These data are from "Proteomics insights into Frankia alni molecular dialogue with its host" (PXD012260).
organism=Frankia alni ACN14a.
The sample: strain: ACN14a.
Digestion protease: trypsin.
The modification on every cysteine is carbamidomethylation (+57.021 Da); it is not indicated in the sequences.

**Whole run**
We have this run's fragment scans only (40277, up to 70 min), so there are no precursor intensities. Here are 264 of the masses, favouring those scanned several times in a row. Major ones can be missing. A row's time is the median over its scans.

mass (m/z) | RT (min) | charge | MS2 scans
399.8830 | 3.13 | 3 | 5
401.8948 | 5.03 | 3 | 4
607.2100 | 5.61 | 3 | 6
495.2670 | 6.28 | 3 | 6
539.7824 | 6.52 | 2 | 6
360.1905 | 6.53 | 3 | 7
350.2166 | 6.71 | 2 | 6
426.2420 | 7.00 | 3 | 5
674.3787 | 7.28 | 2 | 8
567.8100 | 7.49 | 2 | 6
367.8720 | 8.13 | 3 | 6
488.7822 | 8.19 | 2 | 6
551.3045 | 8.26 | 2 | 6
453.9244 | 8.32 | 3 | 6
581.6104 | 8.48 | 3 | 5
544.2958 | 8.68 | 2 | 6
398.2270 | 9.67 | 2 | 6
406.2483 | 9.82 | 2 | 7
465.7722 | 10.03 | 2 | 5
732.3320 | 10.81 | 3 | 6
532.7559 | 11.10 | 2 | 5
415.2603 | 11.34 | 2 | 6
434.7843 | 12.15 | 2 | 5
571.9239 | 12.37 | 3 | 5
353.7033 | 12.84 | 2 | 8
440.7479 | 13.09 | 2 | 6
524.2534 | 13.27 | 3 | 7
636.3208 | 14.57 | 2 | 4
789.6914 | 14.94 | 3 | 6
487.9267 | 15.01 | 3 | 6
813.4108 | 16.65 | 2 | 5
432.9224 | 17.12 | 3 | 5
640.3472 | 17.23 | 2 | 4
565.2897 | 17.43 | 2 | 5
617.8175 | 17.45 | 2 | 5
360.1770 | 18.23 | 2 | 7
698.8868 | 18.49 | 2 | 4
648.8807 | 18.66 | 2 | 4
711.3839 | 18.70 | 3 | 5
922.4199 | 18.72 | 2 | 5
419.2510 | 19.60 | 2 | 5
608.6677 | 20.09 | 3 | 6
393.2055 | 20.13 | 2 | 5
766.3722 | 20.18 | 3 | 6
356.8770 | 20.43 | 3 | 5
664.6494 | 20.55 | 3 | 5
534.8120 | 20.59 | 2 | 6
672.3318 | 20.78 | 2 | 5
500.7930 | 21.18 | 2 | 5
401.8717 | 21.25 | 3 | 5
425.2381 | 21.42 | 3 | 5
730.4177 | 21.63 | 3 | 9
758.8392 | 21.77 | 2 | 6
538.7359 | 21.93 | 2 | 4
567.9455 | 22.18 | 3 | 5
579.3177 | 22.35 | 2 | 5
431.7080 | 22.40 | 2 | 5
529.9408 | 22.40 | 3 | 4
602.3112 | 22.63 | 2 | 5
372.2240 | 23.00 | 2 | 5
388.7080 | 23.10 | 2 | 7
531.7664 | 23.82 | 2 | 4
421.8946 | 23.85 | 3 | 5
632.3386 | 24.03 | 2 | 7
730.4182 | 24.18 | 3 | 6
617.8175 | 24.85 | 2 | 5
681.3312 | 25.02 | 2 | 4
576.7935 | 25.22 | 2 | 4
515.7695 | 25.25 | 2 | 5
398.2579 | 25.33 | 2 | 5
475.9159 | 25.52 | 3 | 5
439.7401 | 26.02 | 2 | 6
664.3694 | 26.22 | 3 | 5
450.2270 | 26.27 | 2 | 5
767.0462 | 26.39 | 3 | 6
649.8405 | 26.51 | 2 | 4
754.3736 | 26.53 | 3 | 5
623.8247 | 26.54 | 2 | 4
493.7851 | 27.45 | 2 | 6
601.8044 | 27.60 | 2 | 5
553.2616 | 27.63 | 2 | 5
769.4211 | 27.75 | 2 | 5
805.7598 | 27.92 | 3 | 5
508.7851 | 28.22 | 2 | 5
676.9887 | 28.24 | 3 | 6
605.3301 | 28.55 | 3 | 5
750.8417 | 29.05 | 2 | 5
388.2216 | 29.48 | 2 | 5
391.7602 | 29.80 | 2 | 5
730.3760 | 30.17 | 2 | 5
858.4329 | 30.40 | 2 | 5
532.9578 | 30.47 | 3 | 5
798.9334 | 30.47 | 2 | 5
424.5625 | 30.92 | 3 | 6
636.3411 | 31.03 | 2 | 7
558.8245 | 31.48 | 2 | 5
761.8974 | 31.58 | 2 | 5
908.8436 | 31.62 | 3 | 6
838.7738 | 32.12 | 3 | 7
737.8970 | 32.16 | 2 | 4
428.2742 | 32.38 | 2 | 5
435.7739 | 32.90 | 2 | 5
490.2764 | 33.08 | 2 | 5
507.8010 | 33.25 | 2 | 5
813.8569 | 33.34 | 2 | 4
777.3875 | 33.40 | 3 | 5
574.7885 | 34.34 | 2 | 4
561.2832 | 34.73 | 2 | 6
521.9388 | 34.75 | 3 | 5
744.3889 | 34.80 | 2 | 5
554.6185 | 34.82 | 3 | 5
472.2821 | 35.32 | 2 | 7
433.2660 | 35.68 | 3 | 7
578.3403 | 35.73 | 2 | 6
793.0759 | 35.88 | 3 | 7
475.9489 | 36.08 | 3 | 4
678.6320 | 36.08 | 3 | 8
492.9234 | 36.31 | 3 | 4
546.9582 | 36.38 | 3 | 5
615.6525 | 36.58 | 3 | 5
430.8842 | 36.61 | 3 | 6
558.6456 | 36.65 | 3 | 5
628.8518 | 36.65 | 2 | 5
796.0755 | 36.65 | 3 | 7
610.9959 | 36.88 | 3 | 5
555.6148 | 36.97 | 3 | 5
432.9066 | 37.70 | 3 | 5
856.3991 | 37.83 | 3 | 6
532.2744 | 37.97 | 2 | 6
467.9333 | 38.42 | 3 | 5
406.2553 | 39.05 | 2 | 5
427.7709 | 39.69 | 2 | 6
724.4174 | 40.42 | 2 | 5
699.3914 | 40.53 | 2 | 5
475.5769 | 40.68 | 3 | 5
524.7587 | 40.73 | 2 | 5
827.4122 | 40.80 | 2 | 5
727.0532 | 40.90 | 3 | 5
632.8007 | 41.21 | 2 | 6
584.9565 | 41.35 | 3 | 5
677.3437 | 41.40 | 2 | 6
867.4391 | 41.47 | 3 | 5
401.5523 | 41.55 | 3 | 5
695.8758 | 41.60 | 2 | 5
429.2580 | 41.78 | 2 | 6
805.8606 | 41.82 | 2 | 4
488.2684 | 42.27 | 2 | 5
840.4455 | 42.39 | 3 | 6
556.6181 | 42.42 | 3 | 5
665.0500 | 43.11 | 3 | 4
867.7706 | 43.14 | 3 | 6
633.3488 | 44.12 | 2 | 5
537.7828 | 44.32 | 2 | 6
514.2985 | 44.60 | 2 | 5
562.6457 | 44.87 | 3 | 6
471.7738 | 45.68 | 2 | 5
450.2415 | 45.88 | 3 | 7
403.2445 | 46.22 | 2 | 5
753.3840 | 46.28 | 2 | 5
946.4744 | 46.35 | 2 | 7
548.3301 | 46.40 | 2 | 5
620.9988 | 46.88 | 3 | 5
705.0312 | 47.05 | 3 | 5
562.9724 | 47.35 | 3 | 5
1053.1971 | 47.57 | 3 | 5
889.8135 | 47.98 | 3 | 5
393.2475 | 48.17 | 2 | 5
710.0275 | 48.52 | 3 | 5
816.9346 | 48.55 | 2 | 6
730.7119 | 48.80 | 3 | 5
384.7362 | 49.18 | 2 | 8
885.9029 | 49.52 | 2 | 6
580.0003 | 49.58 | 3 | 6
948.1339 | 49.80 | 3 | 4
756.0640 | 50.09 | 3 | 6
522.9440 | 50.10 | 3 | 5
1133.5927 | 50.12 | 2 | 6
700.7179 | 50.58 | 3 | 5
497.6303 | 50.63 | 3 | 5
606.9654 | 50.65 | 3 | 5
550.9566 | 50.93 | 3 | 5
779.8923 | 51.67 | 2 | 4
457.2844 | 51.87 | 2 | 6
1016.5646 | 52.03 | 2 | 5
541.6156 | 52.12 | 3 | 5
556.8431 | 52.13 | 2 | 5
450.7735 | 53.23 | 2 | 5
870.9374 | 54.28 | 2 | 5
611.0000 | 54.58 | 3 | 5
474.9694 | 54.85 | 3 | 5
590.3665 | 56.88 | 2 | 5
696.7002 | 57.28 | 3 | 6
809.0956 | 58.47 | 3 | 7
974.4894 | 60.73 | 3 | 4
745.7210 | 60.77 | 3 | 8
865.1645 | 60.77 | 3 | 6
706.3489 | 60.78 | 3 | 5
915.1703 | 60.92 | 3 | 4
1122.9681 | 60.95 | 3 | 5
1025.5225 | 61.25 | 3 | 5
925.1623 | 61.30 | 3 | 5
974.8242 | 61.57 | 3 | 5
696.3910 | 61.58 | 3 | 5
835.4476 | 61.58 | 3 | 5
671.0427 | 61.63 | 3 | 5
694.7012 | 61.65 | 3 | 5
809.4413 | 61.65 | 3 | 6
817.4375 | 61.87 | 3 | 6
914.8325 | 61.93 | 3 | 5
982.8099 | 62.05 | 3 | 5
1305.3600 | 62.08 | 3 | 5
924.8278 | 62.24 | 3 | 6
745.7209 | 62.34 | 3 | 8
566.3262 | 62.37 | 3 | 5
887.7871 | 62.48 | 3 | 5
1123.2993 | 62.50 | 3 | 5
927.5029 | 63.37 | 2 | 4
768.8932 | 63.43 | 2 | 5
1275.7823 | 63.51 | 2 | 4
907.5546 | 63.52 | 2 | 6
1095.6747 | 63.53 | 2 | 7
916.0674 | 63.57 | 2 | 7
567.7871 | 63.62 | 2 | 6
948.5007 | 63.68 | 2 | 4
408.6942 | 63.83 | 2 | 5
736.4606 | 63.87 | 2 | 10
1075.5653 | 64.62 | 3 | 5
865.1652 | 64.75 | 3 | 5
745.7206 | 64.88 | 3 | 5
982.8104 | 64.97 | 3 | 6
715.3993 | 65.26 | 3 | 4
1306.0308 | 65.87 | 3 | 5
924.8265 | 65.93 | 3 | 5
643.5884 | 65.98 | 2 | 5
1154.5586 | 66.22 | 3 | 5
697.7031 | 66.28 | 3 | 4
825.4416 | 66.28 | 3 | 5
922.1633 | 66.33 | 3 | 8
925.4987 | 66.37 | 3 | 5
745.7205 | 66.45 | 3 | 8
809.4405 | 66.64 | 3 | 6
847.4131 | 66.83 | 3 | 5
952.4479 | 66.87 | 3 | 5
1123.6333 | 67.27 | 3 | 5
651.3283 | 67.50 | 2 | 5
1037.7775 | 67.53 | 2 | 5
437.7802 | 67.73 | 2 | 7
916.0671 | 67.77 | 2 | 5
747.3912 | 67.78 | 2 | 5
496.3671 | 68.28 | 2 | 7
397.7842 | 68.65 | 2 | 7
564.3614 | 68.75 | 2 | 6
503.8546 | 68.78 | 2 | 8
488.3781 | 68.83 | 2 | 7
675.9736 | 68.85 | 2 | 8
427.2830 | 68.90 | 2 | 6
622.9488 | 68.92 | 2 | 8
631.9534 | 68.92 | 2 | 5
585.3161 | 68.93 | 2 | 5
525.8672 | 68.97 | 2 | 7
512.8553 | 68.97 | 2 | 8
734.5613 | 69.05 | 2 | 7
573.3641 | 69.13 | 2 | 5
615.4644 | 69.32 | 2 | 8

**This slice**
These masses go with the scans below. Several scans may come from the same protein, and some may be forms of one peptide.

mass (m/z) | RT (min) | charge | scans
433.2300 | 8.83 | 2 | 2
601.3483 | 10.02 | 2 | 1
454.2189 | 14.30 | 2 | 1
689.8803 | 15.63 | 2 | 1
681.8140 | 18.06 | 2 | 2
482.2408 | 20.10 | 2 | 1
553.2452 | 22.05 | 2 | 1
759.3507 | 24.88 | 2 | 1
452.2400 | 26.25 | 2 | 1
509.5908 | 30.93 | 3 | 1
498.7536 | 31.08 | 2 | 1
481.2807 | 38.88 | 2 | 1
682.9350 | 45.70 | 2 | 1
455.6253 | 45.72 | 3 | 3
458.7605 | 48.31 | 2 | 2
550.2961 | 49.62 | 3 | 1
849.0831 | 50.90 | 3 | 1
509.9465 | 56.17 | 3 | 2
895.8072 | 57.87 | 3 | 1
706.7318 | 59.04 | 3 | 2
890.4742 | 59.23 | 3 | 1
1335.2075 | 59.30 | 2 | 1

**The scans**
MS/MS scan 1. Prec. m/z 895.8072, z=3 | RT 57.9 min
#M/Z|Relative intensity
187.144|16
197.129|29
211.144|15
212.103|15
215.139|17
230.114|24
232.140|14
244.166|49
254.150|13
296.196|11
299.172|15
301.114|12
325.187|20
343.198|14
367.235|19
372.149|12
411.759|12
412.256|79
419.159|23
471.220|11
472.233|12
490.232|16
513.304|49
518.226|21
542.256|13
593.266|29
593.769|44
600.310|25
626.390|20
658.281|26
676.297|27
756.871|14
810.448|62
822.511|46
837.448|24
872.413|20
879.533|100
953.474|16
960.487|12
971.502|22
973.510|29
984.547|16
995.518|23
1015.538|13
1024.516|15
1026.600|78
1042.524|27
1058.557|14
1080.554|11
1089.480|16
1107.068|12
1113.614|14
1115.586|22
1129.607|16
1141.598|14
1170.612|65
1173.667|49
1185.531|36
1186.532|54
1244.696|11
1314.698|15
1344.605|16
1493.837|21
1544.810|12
Peptide: VGM[+15.9949]DVGTPVVAVGENAFFGPVITPAPK [firm]
Source protein: DSBA-like thioredoxin domain-containing protein (FRAAL1861, Q0RPM0)
Ions assigned: 187.144 (internal IT-CO), 197.129 (internal PV), 215.139 (internal IT), 244.166 (y2), 254.150 (internal GPV), 296.196 (internal PVV), 301.114 (internal GEN), 367.235 (internal PVVA), 372.149 (internal GENA), 411.759 (y8^2), 412.256 (y4), 419.159 (b4), 490.232 (a5), 513.304 (y5), 518.226 (b5), 626.390 (y6), 658.281 (b7-H2O), 676.297 (b7), 822.511 (y8), 872.413 (b9), 879.533 (y9), 953.474 (b10-H2O), 1024.516 (b11-H2O), 1026.600 (y10), 1042.524 (b11), 1141.598 (b12), 1173.667 (y11), 1244.696 (y12), 1544.810 (y15)

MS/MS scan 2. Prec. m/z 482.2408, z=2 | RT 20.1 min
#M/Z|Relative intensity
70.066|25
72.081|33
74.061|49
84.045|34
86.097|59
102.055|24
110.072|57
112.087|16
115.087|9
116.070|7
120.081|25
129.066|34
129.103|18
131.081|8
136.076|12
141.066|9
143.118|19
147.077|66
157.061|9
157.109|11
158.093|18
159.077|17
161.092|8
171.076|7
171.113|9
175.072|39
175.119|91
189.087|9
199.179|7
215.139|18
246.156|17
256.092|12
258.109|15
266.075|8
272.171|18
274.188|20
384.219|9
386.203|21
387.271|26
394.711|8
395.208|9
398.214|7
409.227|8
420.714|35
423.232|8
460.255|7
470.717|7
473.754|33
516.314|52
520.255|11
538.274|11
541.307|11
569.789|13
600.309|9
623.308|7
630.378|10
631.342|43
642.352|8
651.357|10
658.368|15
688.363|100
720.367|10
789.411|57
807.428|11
Peptide: SSTGDELVR [firm]
Source protein: Large ribosomal subunit assembly factor BipA (typA, Q0RCR8)
Ions assigned: 72.081 (immonium V), 74.061 (immonium T), 84.045 (immonium E-H2O), 86.097 (immonium L/I), 102.055 (immonium E), 112.087 (immonium R-NH3), 131.081 (internal TG-CO), 141.066 (internal TG-H2O), 147.077 (a2), 157.061 (b2-H2O), 157.109 (y1-H2O), 158.093 (y1-NH3), 159.077 (internal TG), 161.092 (internal ST-CO), 171.076 (internal ST-H2O), 175.072 (b2), 175.119 (y1), 189.087 (internal ST), 258.109 (b3-H2O), 274.188 (y2), 386.203 (y7-H2O^2), 387.271 (y3), 395.208 (y7^2), 516.314 (y4), 631.342 (y5), 688.363 (y6), 789.411 (y7)

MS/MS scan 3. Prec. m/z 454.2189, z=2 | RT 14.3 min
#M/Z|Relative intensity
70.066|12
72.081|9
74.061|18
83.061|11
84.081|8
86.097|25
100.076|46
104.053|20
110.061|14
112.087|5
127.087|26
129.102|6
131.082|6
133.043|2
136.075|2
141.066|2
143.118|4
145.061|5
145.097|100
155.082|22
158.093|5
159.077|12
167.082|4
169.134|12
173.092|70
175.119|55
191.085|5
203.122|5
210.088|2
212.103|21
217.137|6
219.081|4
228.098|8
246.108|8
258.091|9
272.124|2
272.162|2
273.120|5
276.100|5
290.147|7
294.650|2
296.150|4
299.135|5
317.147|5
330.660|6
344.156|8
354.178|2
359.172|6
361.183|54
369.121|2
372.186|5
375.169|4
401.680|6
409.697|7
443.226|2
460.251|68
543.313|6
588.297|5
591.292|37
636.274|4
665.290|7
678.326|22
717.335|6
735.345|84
Peptide: ATGSMVADR [firm]
Source protein: Large ribosomal subunit assembly factor BipA (typA, Q0RCR8)
Ions assigned: 72.081 (immonium V), 74.061 (immonium T), 104.053 (immonium M), 112.087 (immonium R-NH3), 131.082 (internal TG-CO), 141.066 (internal TG-H2O), 145.061 (internal GS), 145.097 (a2), 155.082 (b2-H2O), 158.093 (y1-NH3), 159.077 (internal TG), 173.092 (b2), 175.119 (y1), 191.085 (internal SM-CO), 212.103 (b3-H2O), 219.081 (internal SM), 228.098 (internal TGS-H2O), 246.108 (internal TGS), 258.091 (internal GSM-H2O), 273.120 (y2-NH3), 276.100 (internal GSM), 290.147 (y2), 296.150 (y5^2), 299.135 (b4-H2O), 317.147 (b4), 330.660 (y6-H2O^2), 344.156 (y3-NH3), 359.172 (y7-H2O^2), 361.183 (y3), 375.169 (internal GSMV), 409.697 (y8-H2O^2), 443.226 (y4-NH3), 460.251 (y4), 591.292 (y5), 678.326 (y6), 717.335 (y7-H2O), 735.345 (y7)

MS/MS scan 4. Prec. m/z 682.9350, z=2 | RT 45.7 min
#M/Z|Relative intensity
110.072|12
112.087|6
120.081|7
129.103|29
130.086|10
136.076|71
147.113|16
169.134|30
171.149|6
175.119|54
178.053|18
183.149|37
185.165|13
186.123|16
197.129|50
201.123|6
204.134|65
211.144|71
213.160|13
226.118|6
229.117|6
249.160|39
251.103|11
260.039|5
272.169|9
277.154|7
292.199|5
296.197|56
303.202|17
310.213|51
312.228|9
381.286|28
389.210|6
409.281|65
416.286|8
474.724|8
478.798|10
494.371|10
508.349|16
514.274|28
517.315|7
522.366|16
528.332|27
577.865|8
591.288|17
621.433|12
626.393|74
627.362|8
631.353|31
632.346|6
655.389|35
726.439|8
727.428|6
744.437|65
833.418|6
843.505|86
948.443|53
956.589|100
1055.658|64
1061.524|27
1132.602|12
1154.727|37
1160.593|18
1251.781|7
Peptide: LPVVLVINKVDR [firm]
Source protein: Large ribosomal subunit assembly factor BipA (typA, Q0RCR8)
Ions assigned: 112.087 (immonium R-NH3), 169.134 (internal PV-CO), 175.119 (y1), 183.149 (a2), 185.165 (internal VL-CO), 197.129 (internal PV), 211.144 (b2), 213.160 (internal VL), 292.199 (b3-H2O), 296.197 (internal PVV), 310.213 (b3), 312.228 (internal VVL), 381.286 (a4), 389.210 (y3), 409.281 (b4), 478.798 (y8^2), 494.371 (a5), 508.349 (internal PVVLV), 522.366 (b5), 528.332 (y9^2), 577.865 (y10^2), 621.433 (b6), 626.393 (y11^2), 631.353 (y5), 744.437 (y6), 843.505 (y7), 956.589 (y8), 1055.658 (y9), 1154.727 (y10), 1251.781 (y11)

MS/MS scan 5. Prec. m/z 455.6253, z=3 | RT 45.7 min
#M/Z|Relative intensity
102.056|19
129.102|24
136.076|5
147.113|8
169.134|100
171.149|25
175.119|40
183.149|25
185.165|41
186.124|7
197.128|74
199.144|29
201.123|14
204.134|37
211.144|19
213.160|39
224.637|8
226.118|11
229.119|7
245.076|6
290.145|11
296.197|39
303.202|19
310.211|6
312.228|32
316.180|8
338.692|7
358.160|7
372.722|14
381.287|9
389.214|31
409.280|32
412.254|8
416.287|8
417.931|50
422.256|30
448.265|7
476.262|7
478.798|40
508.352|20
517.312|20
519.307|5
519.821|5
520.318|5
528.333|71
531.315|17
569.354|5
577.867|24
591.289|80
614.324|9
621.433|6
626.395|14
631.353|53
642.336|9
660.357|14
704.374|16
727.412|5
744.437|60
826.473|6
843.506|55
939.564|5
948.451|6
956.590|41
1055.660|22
The same neutral mass as scan 4, at another charge and at about the same time. The peaks in common include scan 4's y6, y7, y8, y8^2, y9, y9^2, y10^2 and y11^2.
Peptide: LPVVLVINKVDR [firm]
Source protein: Large ribosomal subunit assembly factor BipA (typA, Q0RCR8)
Ions assigned: 169.134 (internal PV-CO), 171.149 (internal VV-CO), 175.119 (y1), 183.149 (a2), 185.165 (internal VL-CO), 197.128 (internal PV), 199.144 (internal VV), 211.144 (b2), 213.160 (internal VL), 290.145 (y2), 296.197 (internal PVV), 310.211 (b3), 312.228 (internal VVL), 316.180 (y5^2), 372.722 (y6^2), 381.287 (a4), 389.214 (y3), 409.280 (b4), 417.931 (y11^3), 422.256 (y7^2), 478.798 (y8^2), 508.352 (internal PVVLV), 517.312 (y4), 519.821 (y9-NH3^2), 520.318 (y9-NH3^2 isotope), 528.333 (y9^2), 569.354 (y10-NH3^2), 577.867 (y10^2), 614.324 (y5-NH3), 621.433 (b6), 626.395 (y11^2), 631.353 (y5), 727.412 (y6-NH3), 744.437 (y6), 826.473 (y7-NH3), 843.506 (y7), 939.564 (y8-NH3), 956.590 (y8), 1055.660 (y9)

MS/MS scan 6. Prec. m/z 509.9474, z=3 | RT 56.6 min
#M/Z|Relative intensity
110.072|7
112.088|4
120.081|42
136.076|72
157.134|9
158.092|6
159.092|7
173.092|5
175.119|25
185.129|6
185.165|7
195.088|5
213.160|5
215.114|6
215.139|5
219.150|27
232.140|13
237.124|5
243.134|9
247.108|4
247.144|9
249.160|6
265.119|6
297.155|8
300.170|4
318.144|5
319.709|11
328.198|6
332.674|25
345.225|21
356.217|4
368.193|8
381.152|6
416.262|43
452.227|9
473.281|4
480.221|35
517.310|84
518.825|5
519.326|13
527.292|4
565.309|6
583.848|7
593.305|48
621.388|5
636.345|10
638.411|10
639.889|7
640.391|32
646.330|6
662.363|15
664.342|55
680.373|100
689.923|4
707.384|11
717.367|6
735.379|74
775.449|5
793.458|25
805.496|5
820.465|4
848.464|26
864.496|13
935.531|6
Peptide: HGEGVLAALYTALGR [firm]
Source protein: DSBA-like thioredoxin domain-containing protein (FRAAL1861, Q0RPM0)
Ions assigned: 110.072 (immonium H), 112.088 (immonium R-NH3), 136.076 (immonium Y), 157.134 (internal LA-CO), 158.092 (y1-NH3), 173.092 (internal TA), 175.119 (y1), 185.129 (internal LA), 185.165 (internal VL-CO), 195.088 (b2), 213.160 (internal VL), 215.114 (y2-NH3), 232.140 (y2), 237.124 (internal YT-CO), 247.108 (internal YT-H2O), 265.119 (internal YT), 297.155 (b6^2), 328.198 (y3-NH3), 332.674 (b7^2), 345.225 (y3), 368.193 (b8^2), 381.152 (b4), 416.262 (y4), 452.227 (a5), 480.221 (b5), 517.310 (y5), 565.309 (a6), 593.305 (b6), 636.345 (a7), 646.330 (b7-H2O), 662.363 (y6-H2O), 664.342 (b7), 680.373 (y6), 707.384 (a8), 717.367 (b8-H2O), 735.379 (b8), 775.449 (y7-H2O), 793.458 (y7), 820.465 (a9), 848.464 (b9), 864.496 (y8), 935.531 (y9)

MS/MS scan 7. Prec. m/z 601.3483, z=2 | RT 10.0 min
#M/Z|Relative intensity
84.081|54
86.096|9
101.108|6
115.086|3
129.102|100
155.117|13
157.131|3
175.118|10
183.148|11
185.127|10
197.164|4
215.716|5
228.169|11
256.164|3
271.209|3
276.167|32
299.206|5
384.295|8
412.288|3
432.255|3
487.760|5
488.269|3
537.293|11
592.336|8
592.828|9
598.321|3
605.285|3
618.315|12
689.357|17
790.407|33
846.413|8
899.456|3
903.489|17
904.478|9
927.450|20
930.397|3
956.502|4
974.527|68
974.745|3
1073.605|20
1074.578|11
Peptide: KVALTAGEREK [firm]
Source protein: Large ribosomal subunit assembly factor BipA (typA, Q0RCR8)
Ions assigned: 84.081 (immonium K-NH3), 86.096 (immonium L/I), 101.108 (a1), 129.102 (y1-H2O), 157.131 (internal AL-CO), 185.127 (internal AL), 228.169 (b2), 271.209 (a3), 299.206 (b3), 384.295 (a4), 412.288 (b4), 432.255 (y3), 487.760 (y9^2), 537.293 (y10^2), 592.336 (precursor-H2O^2), 592.828 (precursor-NH3^2), 618.315 (y5), 689.357 (y6), 790.407 (y7), 903.489 (y8), 956.502 (y9-H2O), 974.527 (y9), 1073.605 (y10)

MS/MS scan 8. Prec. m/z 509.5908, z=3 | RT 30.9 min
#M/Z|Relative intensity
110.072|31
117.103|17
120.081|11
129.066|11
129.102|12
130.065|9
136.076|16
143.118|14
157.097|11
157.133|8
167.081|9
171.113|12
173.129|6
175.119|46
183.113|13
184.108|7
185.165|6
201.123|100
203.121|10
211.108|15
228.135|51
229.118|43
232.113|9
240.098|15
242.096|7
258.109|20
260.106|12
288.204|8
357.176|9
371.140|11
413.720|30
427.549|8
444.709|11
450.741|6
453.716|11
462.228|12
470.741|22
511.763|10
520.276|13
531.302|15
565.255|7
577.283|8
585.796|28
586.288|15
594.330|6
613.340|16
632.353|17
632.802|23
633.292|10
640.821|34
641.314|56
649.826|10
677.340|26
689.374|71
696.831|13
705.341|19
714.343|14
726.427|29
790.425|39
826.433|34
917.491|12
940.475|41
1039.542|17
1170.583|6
Peptide: VEQMVNHGTGWIR [firm]
Source protein: Large ribosomal subunit assembly factor BipA (typA, Q0RCR8)
Ions assigned: 110.072 (immonium H), 175.119 (y1), 201.123 (a2), 211.108 (b2-H2O), 229.118 (b2), 232.113 (internal QM-CO), 240.098 (internal EQ-H2O), 258.109 (internal EQ), 260.106 (internal QM), 288.204 (y2), 357.176 (b3), 413.720 (y7^2), 462.228 (y8-NH3^2), 470.741 (y8^2), 511.763 (y9-NH3^2), 520.276 (y9^2), 531.302 (y4), 577.283 (y10-NH3^2), 585.796 (y10^2), 632.353 (y5), 640.821 (y11-H2O^2), 641.314 (y11-NH3^2), 649.826 (y11^2), 689.374 (y6), 705.341 (y12-H2O^2), 714.343 (y12^2), 826.433 (y7), 940.475 (y8), 1039.542 (y9), 1170.583 (y10)

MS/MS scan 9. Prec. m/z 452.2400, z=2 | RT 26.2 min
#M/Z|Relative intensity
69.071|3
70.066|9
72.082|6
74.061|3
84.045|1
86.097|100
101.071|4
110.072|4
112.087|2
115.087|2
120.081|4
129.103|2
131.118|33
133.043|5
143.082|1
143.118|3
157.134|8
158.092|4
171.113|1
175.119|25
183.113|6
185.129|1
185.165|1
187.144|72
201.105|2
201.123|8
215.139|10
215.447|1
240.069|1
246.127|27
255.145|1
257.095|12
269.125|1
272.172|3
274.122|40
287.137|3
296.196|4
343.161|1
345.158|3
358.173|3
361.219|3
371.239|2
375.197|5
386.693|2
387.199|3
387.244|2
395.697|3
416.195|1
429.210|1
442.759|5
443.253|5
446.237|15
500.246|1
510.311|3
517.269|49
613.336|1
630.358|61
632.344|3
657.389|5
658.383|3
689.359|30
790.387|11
Peptide: ICIAAAER [firm]
Source protein: DSBA-like thioredoxin domain-containing protein (FRAAL1861, Q0RPM0)
Ions assigned: 84.045 (immonium E-H2O), 86.097 (immonium L/I), 112.087 (immonium R-NH3), 115.087 (internal AA-CO), 133.043 (immonium C(cam)), 143.082 (internal AA), 157.134 (internal IA-CO), 158.092 (y1-NH3), 175.119 (y1), 185.129 (internal IA), 246.127 (a2), 274.122 (b2), 287.137 (y2-NH3), 343.161 (internal AAAE), 345.158 (internal CIA), 358.173 (y3-NH3), 375.197 (y3), 386.693 (y7-H2O^2), 387.199 (b3), 395.697 (y7^2), 416.195 (internal CIAA), 429.210 (y4-NH3), 446.237 (y4), 500.246 (y5-NH3), 517.269 (y5), 613.336 (y6-NH3), 630.358 (y6), 790.387 (y7)

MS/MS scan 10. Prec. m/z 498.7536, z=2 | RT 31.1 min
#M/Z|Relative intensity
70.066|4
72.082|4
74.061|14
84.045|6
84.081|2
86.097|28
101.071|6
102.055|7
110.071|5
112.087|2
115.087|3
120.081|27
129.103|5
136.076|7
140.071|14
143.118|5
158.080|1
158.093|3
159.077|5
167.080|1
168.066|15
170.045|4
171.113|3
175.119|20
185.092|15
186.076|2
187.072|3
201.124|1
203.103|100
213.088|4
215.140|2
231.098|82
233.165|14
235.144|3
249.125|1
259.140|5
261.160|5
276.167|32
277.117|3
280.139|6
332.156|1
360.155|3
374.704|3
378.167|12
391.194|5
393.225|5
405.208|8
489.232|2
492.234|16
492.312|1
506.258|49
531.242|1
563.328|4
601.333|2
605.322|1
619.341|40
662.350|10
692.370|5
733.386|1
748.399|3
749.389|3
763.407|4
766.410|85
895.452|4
Peptide: TEFLTETR [firm]
Source protein: Large ribosomal subunit assembly factor BipA (typA, Q0RCR8)
Ions assigned: 74.061 (a1), 84.045 (immonium E-H2O), 86.097 (immonium L/I), 102.055 (immonium E), 112.087 (immonium R-NH3), 120.081 (immonium F), 158.093 (y1-NH3), 175.119 (y1), 203.103 (a2), 213.088 (b2-H2O), 215.140 (internal LT), 231.098 (b2), 233.165 (internal FL-CO), 249.125 (internal EF-CO), 259.140 (y2-NH3), 261.160 (internal FL), 276.167 (y2), 277.117 (internal EF), 360.155 (b3-H2O), 374.704 (y6-H2O^2), 378.167 (b3), 405.208 (y3), 489.232 (y4-NH3), 506.258 (y4), 601.333 (y5-H2O), 619.341 (y5), 748.399 (y6-H2O), 749.389 (y6-NH3), 766.410 (y6), 895.452 (y7)
Another precursor seems to contribute: AAHLVAEAAGITSER (3+, m/z 499.27): 280.139 (b3), 391.194 (y3), 393.225 (b4), 563.328 (b6), 605.322 (y5), 662.350 (y6), 692.370 (b7), 733.386 (y7), 763.407 (b8)

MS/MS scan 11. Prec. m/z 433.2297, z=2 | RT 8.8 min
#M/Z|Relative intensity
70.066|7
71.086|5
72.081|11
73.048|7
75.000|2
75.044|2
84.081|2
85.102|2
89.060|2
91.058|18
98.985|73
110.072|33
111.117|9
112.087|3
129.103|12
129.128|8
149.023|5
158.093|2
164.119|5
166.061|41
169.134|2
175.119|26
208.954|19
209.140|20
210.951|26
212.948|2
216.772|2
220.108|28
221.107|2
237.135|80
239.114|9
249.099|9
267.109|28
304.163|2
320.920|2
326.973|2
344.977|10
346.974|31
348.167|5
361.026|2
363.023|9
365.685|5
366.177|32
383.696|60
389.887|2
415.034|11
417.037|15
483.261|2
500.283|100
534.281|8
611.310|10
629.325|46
Peptide: VHEPVER [firm]
Source protein: Large ribosomal subunit assembly factor BipA (typA, Q0RCR8)
Ions assigned: 70.066 (immonium P), 72.081 (immonium V), 110.072 (immonium H), 112.087 (immonium R-NH3), 158.093 (y1-NH3), 175.119 (y1), 209.140 (a2), 237.135 (b2), 239.114 (internal HE-CO), 249.099 (internal HE-H2O), 267.109 (internal HE), 304.163 (y2), 348.167 (b3-H2O), 366.177 (b3), 383.696 (y6^2), 483.261 (y4-NH3), 500.283 (y4), 611.310 (y5-H2O), 629.325 (y5)

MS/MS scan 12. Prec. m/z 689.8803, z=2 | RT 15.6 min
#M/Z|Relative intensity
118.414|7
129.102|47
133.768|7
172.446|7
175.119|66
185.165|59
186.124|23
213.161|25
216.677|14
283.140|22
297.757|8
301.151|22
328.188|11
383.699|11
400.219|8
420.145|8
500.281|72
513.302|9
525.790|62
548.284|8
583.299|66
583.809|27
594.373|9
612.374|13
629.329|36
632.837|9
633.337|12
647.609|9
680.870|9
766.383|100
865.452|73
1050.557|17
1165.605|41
Peptide: IVDGKVHEPVER isolated at M+1 [firm]
Source protein: Large ribosomal subunit assembly factor BipA (typA, Q0RCR8)
Ions assigned: 175.119 (y1), 185.165 (a2), 186.124 (internal GK), 213.161 (b2), 301.151 (internal DGK), 328.188 (b3), 383.699 (y6^2), 400.219 (internal VDGK), 500.281 (y4), 513.302 (b5), 525.790 (y9^2), 583.299 (y10^2), 612.374 (b6), 629.329 (y5), 632.837 (y11^2), 633.337 (y11^2 isotope), 680.870 (precursor-NH3^2), 766.383 (y6), 865.452 (y7), 1050.557 (y9), 1165.605 (y10)

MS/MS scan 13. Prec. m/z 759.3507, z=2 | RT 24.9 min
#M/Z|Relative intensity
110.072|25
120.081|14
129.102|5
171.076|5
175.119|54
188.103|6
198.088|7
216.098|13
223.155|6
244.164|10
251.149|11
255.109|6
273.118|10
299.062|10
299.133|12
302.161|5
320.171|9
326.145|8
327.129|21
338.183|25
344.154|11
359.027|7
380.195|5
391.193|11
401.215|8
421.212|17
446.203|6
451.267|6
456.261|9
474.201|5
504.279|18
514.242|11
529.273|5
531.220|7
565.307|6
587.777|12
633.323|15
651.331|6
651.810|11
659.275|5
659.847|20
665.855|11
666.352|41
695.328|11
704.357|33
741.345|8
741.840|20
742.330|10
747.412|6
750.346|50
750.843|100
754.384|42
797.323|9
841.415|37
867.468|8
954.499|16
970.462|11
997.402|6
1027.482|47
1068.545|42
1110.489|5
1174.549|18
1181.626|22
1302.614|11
Peptide: QSGAFGEHAELTDR [firm]
Source protein: Large ribosomal subunit assembly factor BipA (typA, Q0RCR8)
Ions assigned: 110.072 (immonium H), 120.081 (immonium F), 175.119 (y1), 188.103 (a2), 198.088 (b2-H2O), 216.098 (b2), 255.109 (b3-H2O), 273.118 (b3), 326.145 (b4-H2O), 327.129 (b4-NH3), 344.154 (b4), 391.193 (y3), 421.212 (y7^2), 474.201 (b5-NH3), 504.279 (y4), 514.242 (y9^2), 531.220 (b6-NH3), 587.777 (y10^2), 633.323 (y5), 651.810 (y12^2), 659.275 (b7-H2O), 695.328 (y13^2), 704.357 (y6), 750.346 (precursor-H2O^2), 750.843 (precursor-NH3^2), 797.323 (b8-NH3), 841.415 (y7), 970.462 (y8), 997.402 (b10-NH3), 1027.482 (y9), 1110.489 (b11-NH3), 1174.549 (y10), 1302.614 (y12)
Another precursor seems to contribute: VTHLNSLPQGAPER (2+, m/z 759.90): 338.183 (b3), 401.215 (y3), 451.267 (b4), 529.273 (y5), 565.307 (b5), 754.384 (y7), 867.468 (y8), 954.499 (y9), 1068.545 (y10), 1181.626 (y11)

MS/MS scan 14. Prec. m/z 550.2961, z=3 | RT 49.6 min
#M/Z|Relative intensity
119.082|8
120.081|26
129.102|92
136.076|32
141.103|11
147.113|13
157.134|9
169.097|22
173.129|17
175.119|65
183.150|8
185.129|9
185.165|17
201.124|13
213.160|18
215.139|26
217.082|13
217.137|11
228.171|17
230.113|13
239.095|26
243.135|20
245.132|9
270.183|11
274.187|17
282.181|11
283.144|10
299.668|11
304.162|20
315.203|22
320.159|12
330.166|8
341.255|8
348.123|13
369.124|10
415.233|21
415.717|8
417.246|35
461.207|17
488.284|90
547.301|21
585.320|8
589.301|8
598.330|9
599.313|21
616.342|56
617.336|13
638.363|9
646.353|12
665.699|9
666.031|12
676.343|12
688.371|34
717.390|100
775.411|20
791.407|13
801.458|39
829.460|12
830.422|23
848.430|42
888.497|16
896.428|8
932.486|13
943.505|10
Peptide: VKISEMLMTQALER [firm]
Source protein: Large ribosomal subunit assembly factor BipA (typA, Q0RCR8)
Ions assigned: 157.134 (internal AL-CO), 173.129 (internal IS-CO), 175.119 (y1), 185.129 (internal AL), 201.124 (internal IS), 215.139 (internal LE-CO), 217.082 (internal SE), 217.137 (internal ML-CO), 228.171 (b2), 230.113 (internal TQ), 243.135 (internal LE), 245.132 (internal ML), 299.668 (y5-H2O^2), 304.162 (y2), 330.166 (internal ISE), 341.255 (b3), 348.123 (internal SEM), 415.717 (y7-H2O^2), 417.246 (y3), 461.207 (internal ISEM), 488.284 (y4), 598.330 (y5-H2O), 599.313 (y5-NH3), 616.342 (y5), 688.371 (b6), 717.390 (y6), 775.411 (y13^2), 801.458 (b7), 830.422 (y7-H2O), 848.430 (y7), 943.505 (y8-H2O)

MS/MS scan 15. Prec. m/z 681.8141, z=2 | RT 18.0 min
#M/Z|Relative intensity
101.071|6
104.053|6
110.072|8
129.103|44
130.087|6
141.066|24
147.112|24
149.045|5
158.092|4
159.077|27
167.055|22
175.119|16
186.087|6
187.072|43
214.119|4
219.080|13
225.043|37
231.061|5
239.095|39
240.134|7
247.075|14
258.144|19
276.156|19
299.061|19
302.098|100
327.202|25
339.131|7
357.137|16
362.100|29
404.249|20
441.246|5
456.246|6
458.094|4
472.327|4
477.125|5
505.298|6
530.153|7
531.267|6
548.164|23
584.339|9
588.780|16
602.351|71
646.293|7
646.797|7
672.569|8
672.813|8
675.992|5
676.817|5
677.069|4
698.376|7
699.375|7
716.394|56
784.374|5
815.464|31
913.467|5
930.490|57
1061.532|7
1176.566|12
Peptide: ADDMDVNPTKEK [firm]
Source protein: Large ribosomal subunit assembly factor BipA (typA, Q0RCR8)
Ions assigned: 104.053 (immonium M), 129.103 (y1-H2O), 130.087 (y1-NH3), 147.112 (y1), 159.077 (a2), 187.072 (b2), 214.119 (internal VN), 219.080 (internal DM-CO), 231.061 (internal DD), 247.075 (internal DM), 258.144 (y2-H2O), 276.156 (y2), 302.098 (b3), 327.202 (internal PTK), 362.100 (internal DDM), 404.249 (y3), 441.246 (internal NPTK), 456.246 (internal PTKE), 477.125 (internal DDMD), 505.298 (y4), 530.153 (b5-H2O), 531.267 (y9^2), 548.164 (b5), 584.339 (y5-H2O), 588.780 (y10^2), 602.351 (y5), 646.293 (y11^2), 646.797 (y11^2 isotope), 672.813 (precursor-H2O^2), 698.376 (y6-H2O), 699.375 (y6-NH3), 716.394 (y6), 815.464 (y7), 913.467 (y8-NH3), 930.490 (y8), 1061.532 (y9), 1176.566 (y10)

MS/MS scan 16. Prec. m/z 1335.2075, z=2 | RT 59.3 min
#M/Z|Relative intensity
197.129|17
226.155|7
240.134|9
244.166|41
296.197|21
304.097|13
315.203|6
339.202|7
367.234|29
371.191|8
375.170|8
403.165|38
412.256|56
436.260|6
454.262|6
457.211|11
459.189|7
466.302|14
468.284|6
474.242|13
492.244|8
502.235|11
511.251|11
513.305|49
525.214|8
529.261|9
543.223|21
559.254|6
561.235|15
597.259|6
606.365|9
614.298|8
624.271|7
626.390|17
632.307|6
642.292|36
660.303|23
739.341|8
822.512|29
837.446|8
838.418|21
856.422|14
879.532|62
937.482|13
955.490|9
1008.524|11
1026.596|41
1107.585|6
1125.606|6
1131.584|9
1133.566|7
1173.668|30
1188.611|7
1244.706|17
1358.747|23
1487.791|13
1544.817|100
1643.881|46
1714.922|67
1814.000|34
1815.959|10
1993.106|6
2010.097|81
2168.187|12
Against scan 1, this peptide measures about 16.00 Da lighter. The peaks in common include that scan's y5, y6, y8, y9, y10, y11, y12 and y15. Shifted by that mass: that scan's b4 to 403.165, b5 to 502.235, b7 to 660.303, b9 to 856.422, b12 to 1125.606.
Peptide: VGMDVGTPVVAVGENAFFGPVITPAPK [firm]
Source protein: DSBA-like thioredoxin domain-containing protein (FRAAL1861, Q0RPM0)
Ions assigned: 197.129 (internal PV), 226.155 (y2-H2O), 244.166 (y2), 296.197 (internal PVV), 304.097 (internal GMD), 315.203 (y3), 367.234 (internal PVVA), 375.170 (a4), 403.165 (b4), 412.256 (y4), 466.302 (internal PVVAV), 474.242 (a5), 502.235 (b5), 513.305 (y5), 559.254 (b6), 626.390 (y6), 632.307 (a7), 642.292 (b7-H2O), 660.303 (b7), 739.341 (b8-H2O), 822.512 (y8), 838.418 (b9-H2O), 856.422 (b9), 879.532 (y9), 937.482 (b10-H2O), 955.490 (b10), 1008.524 (b11-H2O), 1026.596 (y10), 1107.585 (b12-H2O), 1125.606 (b12), 1173.668 (y11), 1244.706 (y12), 1358.747 (y13), 1487.791 (y14), 1544.817 (y15), 1643.881 (y16), 1714.922 (y17), 1814.000 (y18), 1993.106 (y20-NH3), 2010.097 (y20), 2168.187 (y22)

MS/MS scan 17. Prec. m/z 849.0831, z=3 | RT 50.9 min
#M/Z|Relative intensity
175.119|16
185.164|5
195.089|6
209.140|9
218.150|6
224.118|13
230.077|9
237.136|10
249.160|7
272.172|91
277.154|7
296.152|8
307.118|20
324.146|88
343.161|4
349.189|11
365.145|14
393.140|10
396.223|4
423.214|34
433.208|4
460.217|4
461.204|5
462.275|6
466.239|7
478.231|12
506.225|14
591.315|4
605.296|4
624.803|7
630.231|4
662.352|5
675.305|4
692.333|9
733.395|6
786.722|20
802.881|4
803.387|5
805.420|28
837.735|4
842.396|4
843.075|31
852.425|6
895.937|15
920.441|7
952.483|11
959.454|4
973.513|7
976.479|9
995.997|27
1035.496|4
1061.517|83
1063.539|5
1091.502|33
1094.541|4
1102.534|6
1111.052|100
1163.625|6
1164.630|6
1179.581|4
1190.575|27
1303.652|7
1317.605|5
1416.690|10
Peptide: WHVMSLSVLNEGRDDLPEQYR isolated at M+1 [firm]
Source protein: DSBA-like thioredoxin domain-containing protein (FRAAL1861, Q0RPM0)
Ions assigned: 175.119 (y1), 209.140 (internal HV-CO), 237.136 (internal HV), 296.152 (a2), 324.146 (b2), 423.214 (b3), 466.239 (y3), 624.803 (y10^2), 675.305 (y5-NH3), 692.333 (y5), 786.722 (y20^3), 802.881 (y13^2), 803.387 (y13^2 isotope), 805.420 (y6), 843.075 (precursor-NH3^3), 852.425 (y14^2), 895.937 (y15^2), 920.441 (y7), 952.483 (y16^2), 995.997 (y17^2), 1061.517 (y18^2), 1102.534 (y19-NH3^2), 1111.052 (y19^2), 1179.581 (y20^2)

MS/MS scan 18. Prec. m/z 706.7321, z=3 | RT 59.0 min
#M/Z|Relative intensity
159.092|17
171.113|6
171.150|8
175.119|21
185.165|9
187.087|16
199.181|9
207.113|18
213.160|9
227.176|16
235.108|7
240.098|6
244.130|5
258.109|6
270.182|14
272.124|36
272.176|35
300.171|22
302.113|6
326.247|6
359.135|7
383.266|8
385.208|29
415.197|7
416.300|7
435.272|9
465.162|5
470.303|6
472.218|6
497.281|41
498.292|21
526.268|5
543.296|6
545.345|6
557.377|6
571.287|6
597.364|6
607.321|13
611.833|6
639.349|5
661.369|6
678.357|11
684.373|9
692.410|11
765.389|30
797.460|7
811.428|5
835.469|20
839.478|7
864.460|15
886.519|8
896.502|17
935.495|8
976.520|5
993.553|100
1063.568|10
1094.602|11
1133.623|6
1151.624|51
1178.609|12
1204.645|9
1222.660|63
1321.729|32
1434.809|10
Peptide: LWDGVLLVAGTPGFFELKR [firm]
Source protein: DSBA-like thioredoxin domain-containing protein (FRAAL1861, Q0RPM0)
Ions assigned: 159.092 (immonium W), 171.113 (internal VA), 175.119 (y1), 185.165 (internal VL-CO), 199.181 (internal LL-CO), 213.160 (internal VL), 227.176 (internal LL), 270.182 (internal GVL), 272.124 (internal DGV), 272.176 (a2), 300.171 (b2), 302.113 (internal WD), 326.247 (internal VLL), 359.135 (internal WDG), 383.266 (internal GVLL), 385.208 (internal DGVL), 415.197 (b3), 416.300 (y3), 472.218 (b4), 497.281 (y8^2), 543.296 (a5), 545.345 (y4), 571.287 (b5), 611.833 (y11^2), 661.369 (y12^2), 684.373 (b6), 692.410 (y5), 797.460 (b7), 839.478 (y6), 896.502 (y7), 976.520 (y8-NH3), 993.553 (y8), 1094.602 (y9), 1133.623 (y10-H2O), 1151.624 (y10), 1204.645 (y11-H2O), 1321.729 (y12), 1434.809 (y13)
Another precursor seems to contribute: VVNAAGEAVLEQAVSAGDIFR (3+, m/z 706.04): 435.272 (y3), 607.321 (y5), 678.357 (y6), 765.389 (y7), 811.428 (b9), 864.460 (y8), 935.495 (y9)

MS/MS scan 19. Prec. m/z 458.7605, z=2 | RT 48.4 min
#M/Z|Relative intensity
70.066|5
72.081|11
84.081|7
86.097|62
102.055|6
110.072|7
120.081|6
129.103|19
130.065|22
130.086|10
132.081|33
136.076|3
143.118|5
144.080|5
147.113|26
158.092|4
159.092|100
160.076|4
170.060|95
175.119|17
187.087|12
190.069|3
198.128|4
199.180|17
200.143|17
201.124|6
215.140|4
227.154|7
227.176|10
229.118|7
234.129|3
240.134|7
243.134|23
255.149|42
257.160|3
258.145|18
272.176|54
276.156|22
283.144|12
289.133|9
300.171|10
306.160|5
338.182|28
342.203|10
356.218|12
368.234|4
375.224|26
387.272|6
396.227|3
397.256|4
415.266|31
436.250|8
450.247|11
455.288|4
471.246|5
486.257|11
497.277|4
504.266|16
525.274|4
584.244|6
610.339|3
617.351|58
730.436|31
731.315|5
Peptide: WLLEVEK [firm]
Source protein: DSBA-like thioredoxin domain-containing protein (FRAAL1861, Q0RPM0)
Ions assigned: 72.081 (immonium V), 84.081 (immonium K-NH3), 86.097 (immonium L/I), 102.055 (immonium E), 129.103 (y1-H2O), 130.086 (y1-NH3), 147.113 (y1), 159.092 (immonium W), 199.180 (internal LL-CO), 201.124 (internal EV-CO), 215.140 (internal LE-CO), 227.176 (internal LL), 229.118 (internal EV), 243.134 (internal LE), 258.145 (y2-H2O), 272.176 (a2), 276.156 (y2), 300.171 (b2), 342.203 (internal LEV), 356.218 (internal LLE), 375.224 (y3), 450.247 (precursor-NH3^2), 455.288 (internal LLEV), 471.246 (internal LEVE), 486.257 (y4-H2O), 504.266 (y4), 617.351 (y5), 730.436 (y6)

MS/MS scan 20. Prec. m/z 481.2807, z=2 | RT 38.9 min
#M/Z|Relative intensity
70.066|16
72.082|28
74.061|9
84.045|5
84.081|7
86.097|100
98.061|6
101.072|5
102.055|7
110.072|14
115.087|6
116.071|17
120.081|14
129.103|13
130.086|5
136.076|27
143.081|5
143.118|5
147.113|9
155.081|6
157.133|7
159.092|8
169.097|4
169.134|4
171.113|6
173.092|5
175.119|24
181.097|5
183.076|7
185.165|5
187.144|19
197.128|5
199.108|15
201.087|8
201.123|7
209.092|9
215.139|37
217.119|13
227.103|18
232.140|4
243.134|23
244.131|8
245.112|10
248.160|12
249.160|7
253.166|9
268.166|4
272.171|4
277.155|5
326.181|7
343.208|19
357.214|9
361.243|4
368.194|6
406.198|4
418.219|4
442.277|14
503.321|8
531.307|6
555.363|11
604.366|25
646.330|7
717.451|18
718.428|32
Peptide: LEYLVPAR isolated at M+1 [firm]
Source protein: Large ribosomal subunit assembly factor BipA (typA, Q0RCR8)
Ions assigned: 70.066 (immonium P), 72.082 (immonium V), 84.045 (immonium E-H2O), 86.097 (immonium L/I), 102.055 (immonium E), 136.076 (immonium Y), 169.097 (internal PA), 169.134 (internal VP-CO), 175.119 (y1), 197.128 (internal VP), 215.139 (a2), 243.134 (b2), 249.160 (internal YL-CO), 268.166 (internal VPA), 277.155 (internal YL), 326.181 (y3-NH3), 343.208 (y3), 406.198 (b3), 442.277 (y4), 555.363 (y5), 718.428 (y6)

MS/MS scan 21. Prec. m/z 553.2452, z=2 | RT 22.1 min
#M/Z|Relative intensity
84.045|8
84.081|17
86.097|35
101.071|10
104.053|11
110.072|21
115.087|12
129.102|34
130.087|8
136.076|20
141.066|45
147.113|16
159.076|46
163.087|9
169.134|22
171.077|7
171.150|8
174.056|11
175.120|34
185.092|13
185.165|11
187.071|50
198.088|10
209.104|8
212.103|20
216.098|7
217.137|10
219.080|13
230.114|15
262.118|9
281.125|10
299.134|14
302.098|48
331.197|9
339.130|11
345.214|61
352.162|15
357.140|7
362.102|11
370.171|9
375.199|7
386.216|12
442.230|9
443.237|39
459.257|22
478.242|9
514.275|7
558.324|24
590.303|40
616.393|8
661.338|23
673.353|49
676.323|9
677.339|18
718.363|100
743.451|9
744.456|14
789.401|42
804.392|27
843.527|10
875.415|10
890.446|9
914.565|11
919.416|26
Compared with scan 15, this peptide measures about 257.14 Da lighter. Recurring here: scan 15's b2, b3 and y1. Shifted by that mass: scan 15's y5 to 345.214 (y3 here), y6 to 459.257 (y4 here), y7 to 558.324 (y5 here), y8 to 673.353 (y6 here), y9 to 804.392 (y7 here).
Peptide: ADDMDVNPTK [firm]
Source protein: Large ribosomal subunit assembly factor BipA (typA, Q0RCR8)
Ions assigned: 84.081 (immonium K-NH3), 104.053 (immonium M), 129.102 (y1-H2O), 130.087 (y1-NH3), 147.113 (y1), 159.076 (a2), 187.071 (b2), 302.098 (b3), 345.214 (y3), 362.102 (internal DDM), 442.230 (y4-NH3), 459.257 (y4), 558.324 (y5), 673.353 (y6), 804.392 (y7), 919.416 (y8)
Another precursor seems to contribute: GGTTAGAFGPGGR (2+, m/z 553.27): 175.120 (y1), 216.098 (b3), 386.216 (y4), 443.237 (y5), 590.303 (y6), 661.338 (y7), 718.363 (y8), 789.401 (y9), 890.446 (y10)

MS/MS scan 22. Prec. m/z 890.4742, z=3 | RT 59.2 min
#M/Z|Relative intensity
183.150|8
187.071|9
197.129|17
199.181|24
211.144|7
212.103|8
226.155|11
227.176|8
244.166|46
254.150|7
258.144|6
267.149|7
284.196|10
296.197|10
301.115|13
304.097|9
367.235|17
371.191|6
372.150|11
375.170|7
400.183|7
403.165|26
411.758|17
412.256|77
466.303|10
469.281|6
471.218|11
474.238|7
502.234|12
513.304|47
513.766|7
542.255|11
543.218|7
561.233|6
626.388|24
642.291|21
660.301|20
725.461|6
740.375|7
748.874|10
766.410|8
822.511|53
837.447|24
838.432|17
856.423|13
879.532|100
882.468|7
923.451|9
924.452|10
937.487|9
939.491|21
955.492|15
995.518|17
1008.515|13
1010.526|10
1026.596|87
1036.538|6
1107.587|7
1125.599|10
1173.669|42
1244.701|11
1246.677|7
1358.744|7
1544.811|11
Same neutral mass as scan 16, in a different charge state and at about the same time. Shared peaks include scan 16's y6, y8, y9, y10, y11, y12, y13 and y15.
Peptide: VGMDVGTPVVAVGENAFFGPVITPAPK [firm]
Source protein: DSBA-like thioredoxin domain-containing protein (FRAAL1861, Q0RPM0)
Ions assigned: 187.071 (internal GE), 197.129 (internal PV), 226.155 (y2-H2O), 244.166 (y2), 254.150 (internal GPV), 258.144 (internal VGT), 296.197 (internal PVV), 301.115 (internal GEN), 304.097 (internal GMD), 367.235 (internal PVVA), 372.150 (internal GENA), 375.170 (a4), 400.183 (internal VGEN), 403.165 (b4), 411.758 (y8^2), 412.256 (y4), 466.303 (internal PVVAV), 474.238 (a5), 502.234 (b5), 513.304 (y5), 626.388 (y6), 642.291 (b7-H2O), 660.301 (b7), 725.461 (y7), 822.511 (y8), 856.423 (b9), 879.532 (y9), 937.487 (b10-H2O), 955.492 (b10), 1008.515 (b11-H2O), 1026.596 (y10), 1107.587 (b12-H2O), 1125.599 (b12), 1173.669 (y11), 1244.701 (y12), 1358.744 (y13), 1544.811 (y15)

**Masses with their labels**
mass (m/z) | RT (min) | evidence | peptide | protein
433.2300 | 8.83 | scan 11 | VHEPVER | typA
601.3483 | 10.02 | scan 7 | KVALTAGEREK | typA
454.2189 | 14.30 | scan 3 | ATGSMVADR | typA
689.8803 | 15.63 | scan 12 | IVDGKVHEPVER isolated at M+1 | typA
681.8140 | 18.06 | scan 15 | ADDMDVNPTKEK | typA
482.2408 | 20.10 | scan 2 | SSTGDELVR | typA
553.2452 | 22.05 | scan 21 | ADDMDVNPTK | typA
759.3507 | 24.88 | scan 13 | QSGAFGEHAELTDR | typA
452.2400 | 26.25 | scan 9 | ICIAAAER | DSBA-like thioredoxin domain-containing protein (Q0RPM0)
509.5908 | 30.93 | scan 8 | VEQMVNHGTGWIR | typA
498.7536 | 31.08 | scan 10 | TEFLTETR | typA
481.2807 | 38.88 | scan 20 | LEYLVPAR isolated at M+1 | typA
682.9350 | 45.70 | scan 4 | LPVVLVINKVDR | typA
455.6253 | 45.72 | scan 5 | LPVVLVINKVDR | typA
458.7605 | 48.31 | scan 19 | WLLEVEK | DSBA-like thioredoxin domain-containing protein (Q0RPM0)
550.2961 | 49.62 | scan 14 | VKISEMLMTQALER | typA
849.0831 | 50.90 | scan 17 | WHVMSLSVLNEGRDDLPEQYR isolated at M+1 | DSBA-like thioredoxin domain-containing protein (Q0RPM0)
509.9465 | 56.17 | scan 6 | HGEGVLAALYTALGR | DSBA-like thioredoxin domain-containing protein (Q0RPM0)
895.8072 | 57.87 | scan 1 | VGM[+15.9949]DVGTPVVAVGENAFFGPVITPAPK | DSBA-like thioredoxin domain-containing protein (Q0RPM0)
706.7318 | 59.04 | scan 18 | LWDGVLLVAGTPGFFELKR | DSBA-like thioredoxin domain-containing protein (Q0RPM0)
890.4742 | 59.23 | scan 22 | VGMDVGTPVVAVGENAFFGPVITPAPK | DSBA-like thioredoxin domain-containing protein (Q0RPM0)
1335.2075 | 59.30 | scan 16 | VGMDVGTPVVAVGENAFFGPVITPAPK | DSBA-like thioredoxin domain-containing protein (Q0RPM0)

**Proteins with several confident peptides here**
- Scans 1, 6, 9, 16, 17, 18, 19 and 22: 6 peptides of DSBA-like thioredoxin domain-containing protein (FRAAL1861, Q0RPM0). These scans cover residues 44-50, 58-78, 90-112, 163-189 and 196-214 of its 223 residues.
- Scans 2, 3, 4, 5, 7, 8, 10, 11, 12, 13, 14, 15, 20 and 21: 13 peptides of Large ribosomal subunit assembly factor BipA (typA, Q0RCR8). These scans cover residues 30-43, 123-134, 256-269, 398-409, 433-453, 460-467, 490-498, 536-547, 554-562 and 595-605 of its 611 residues.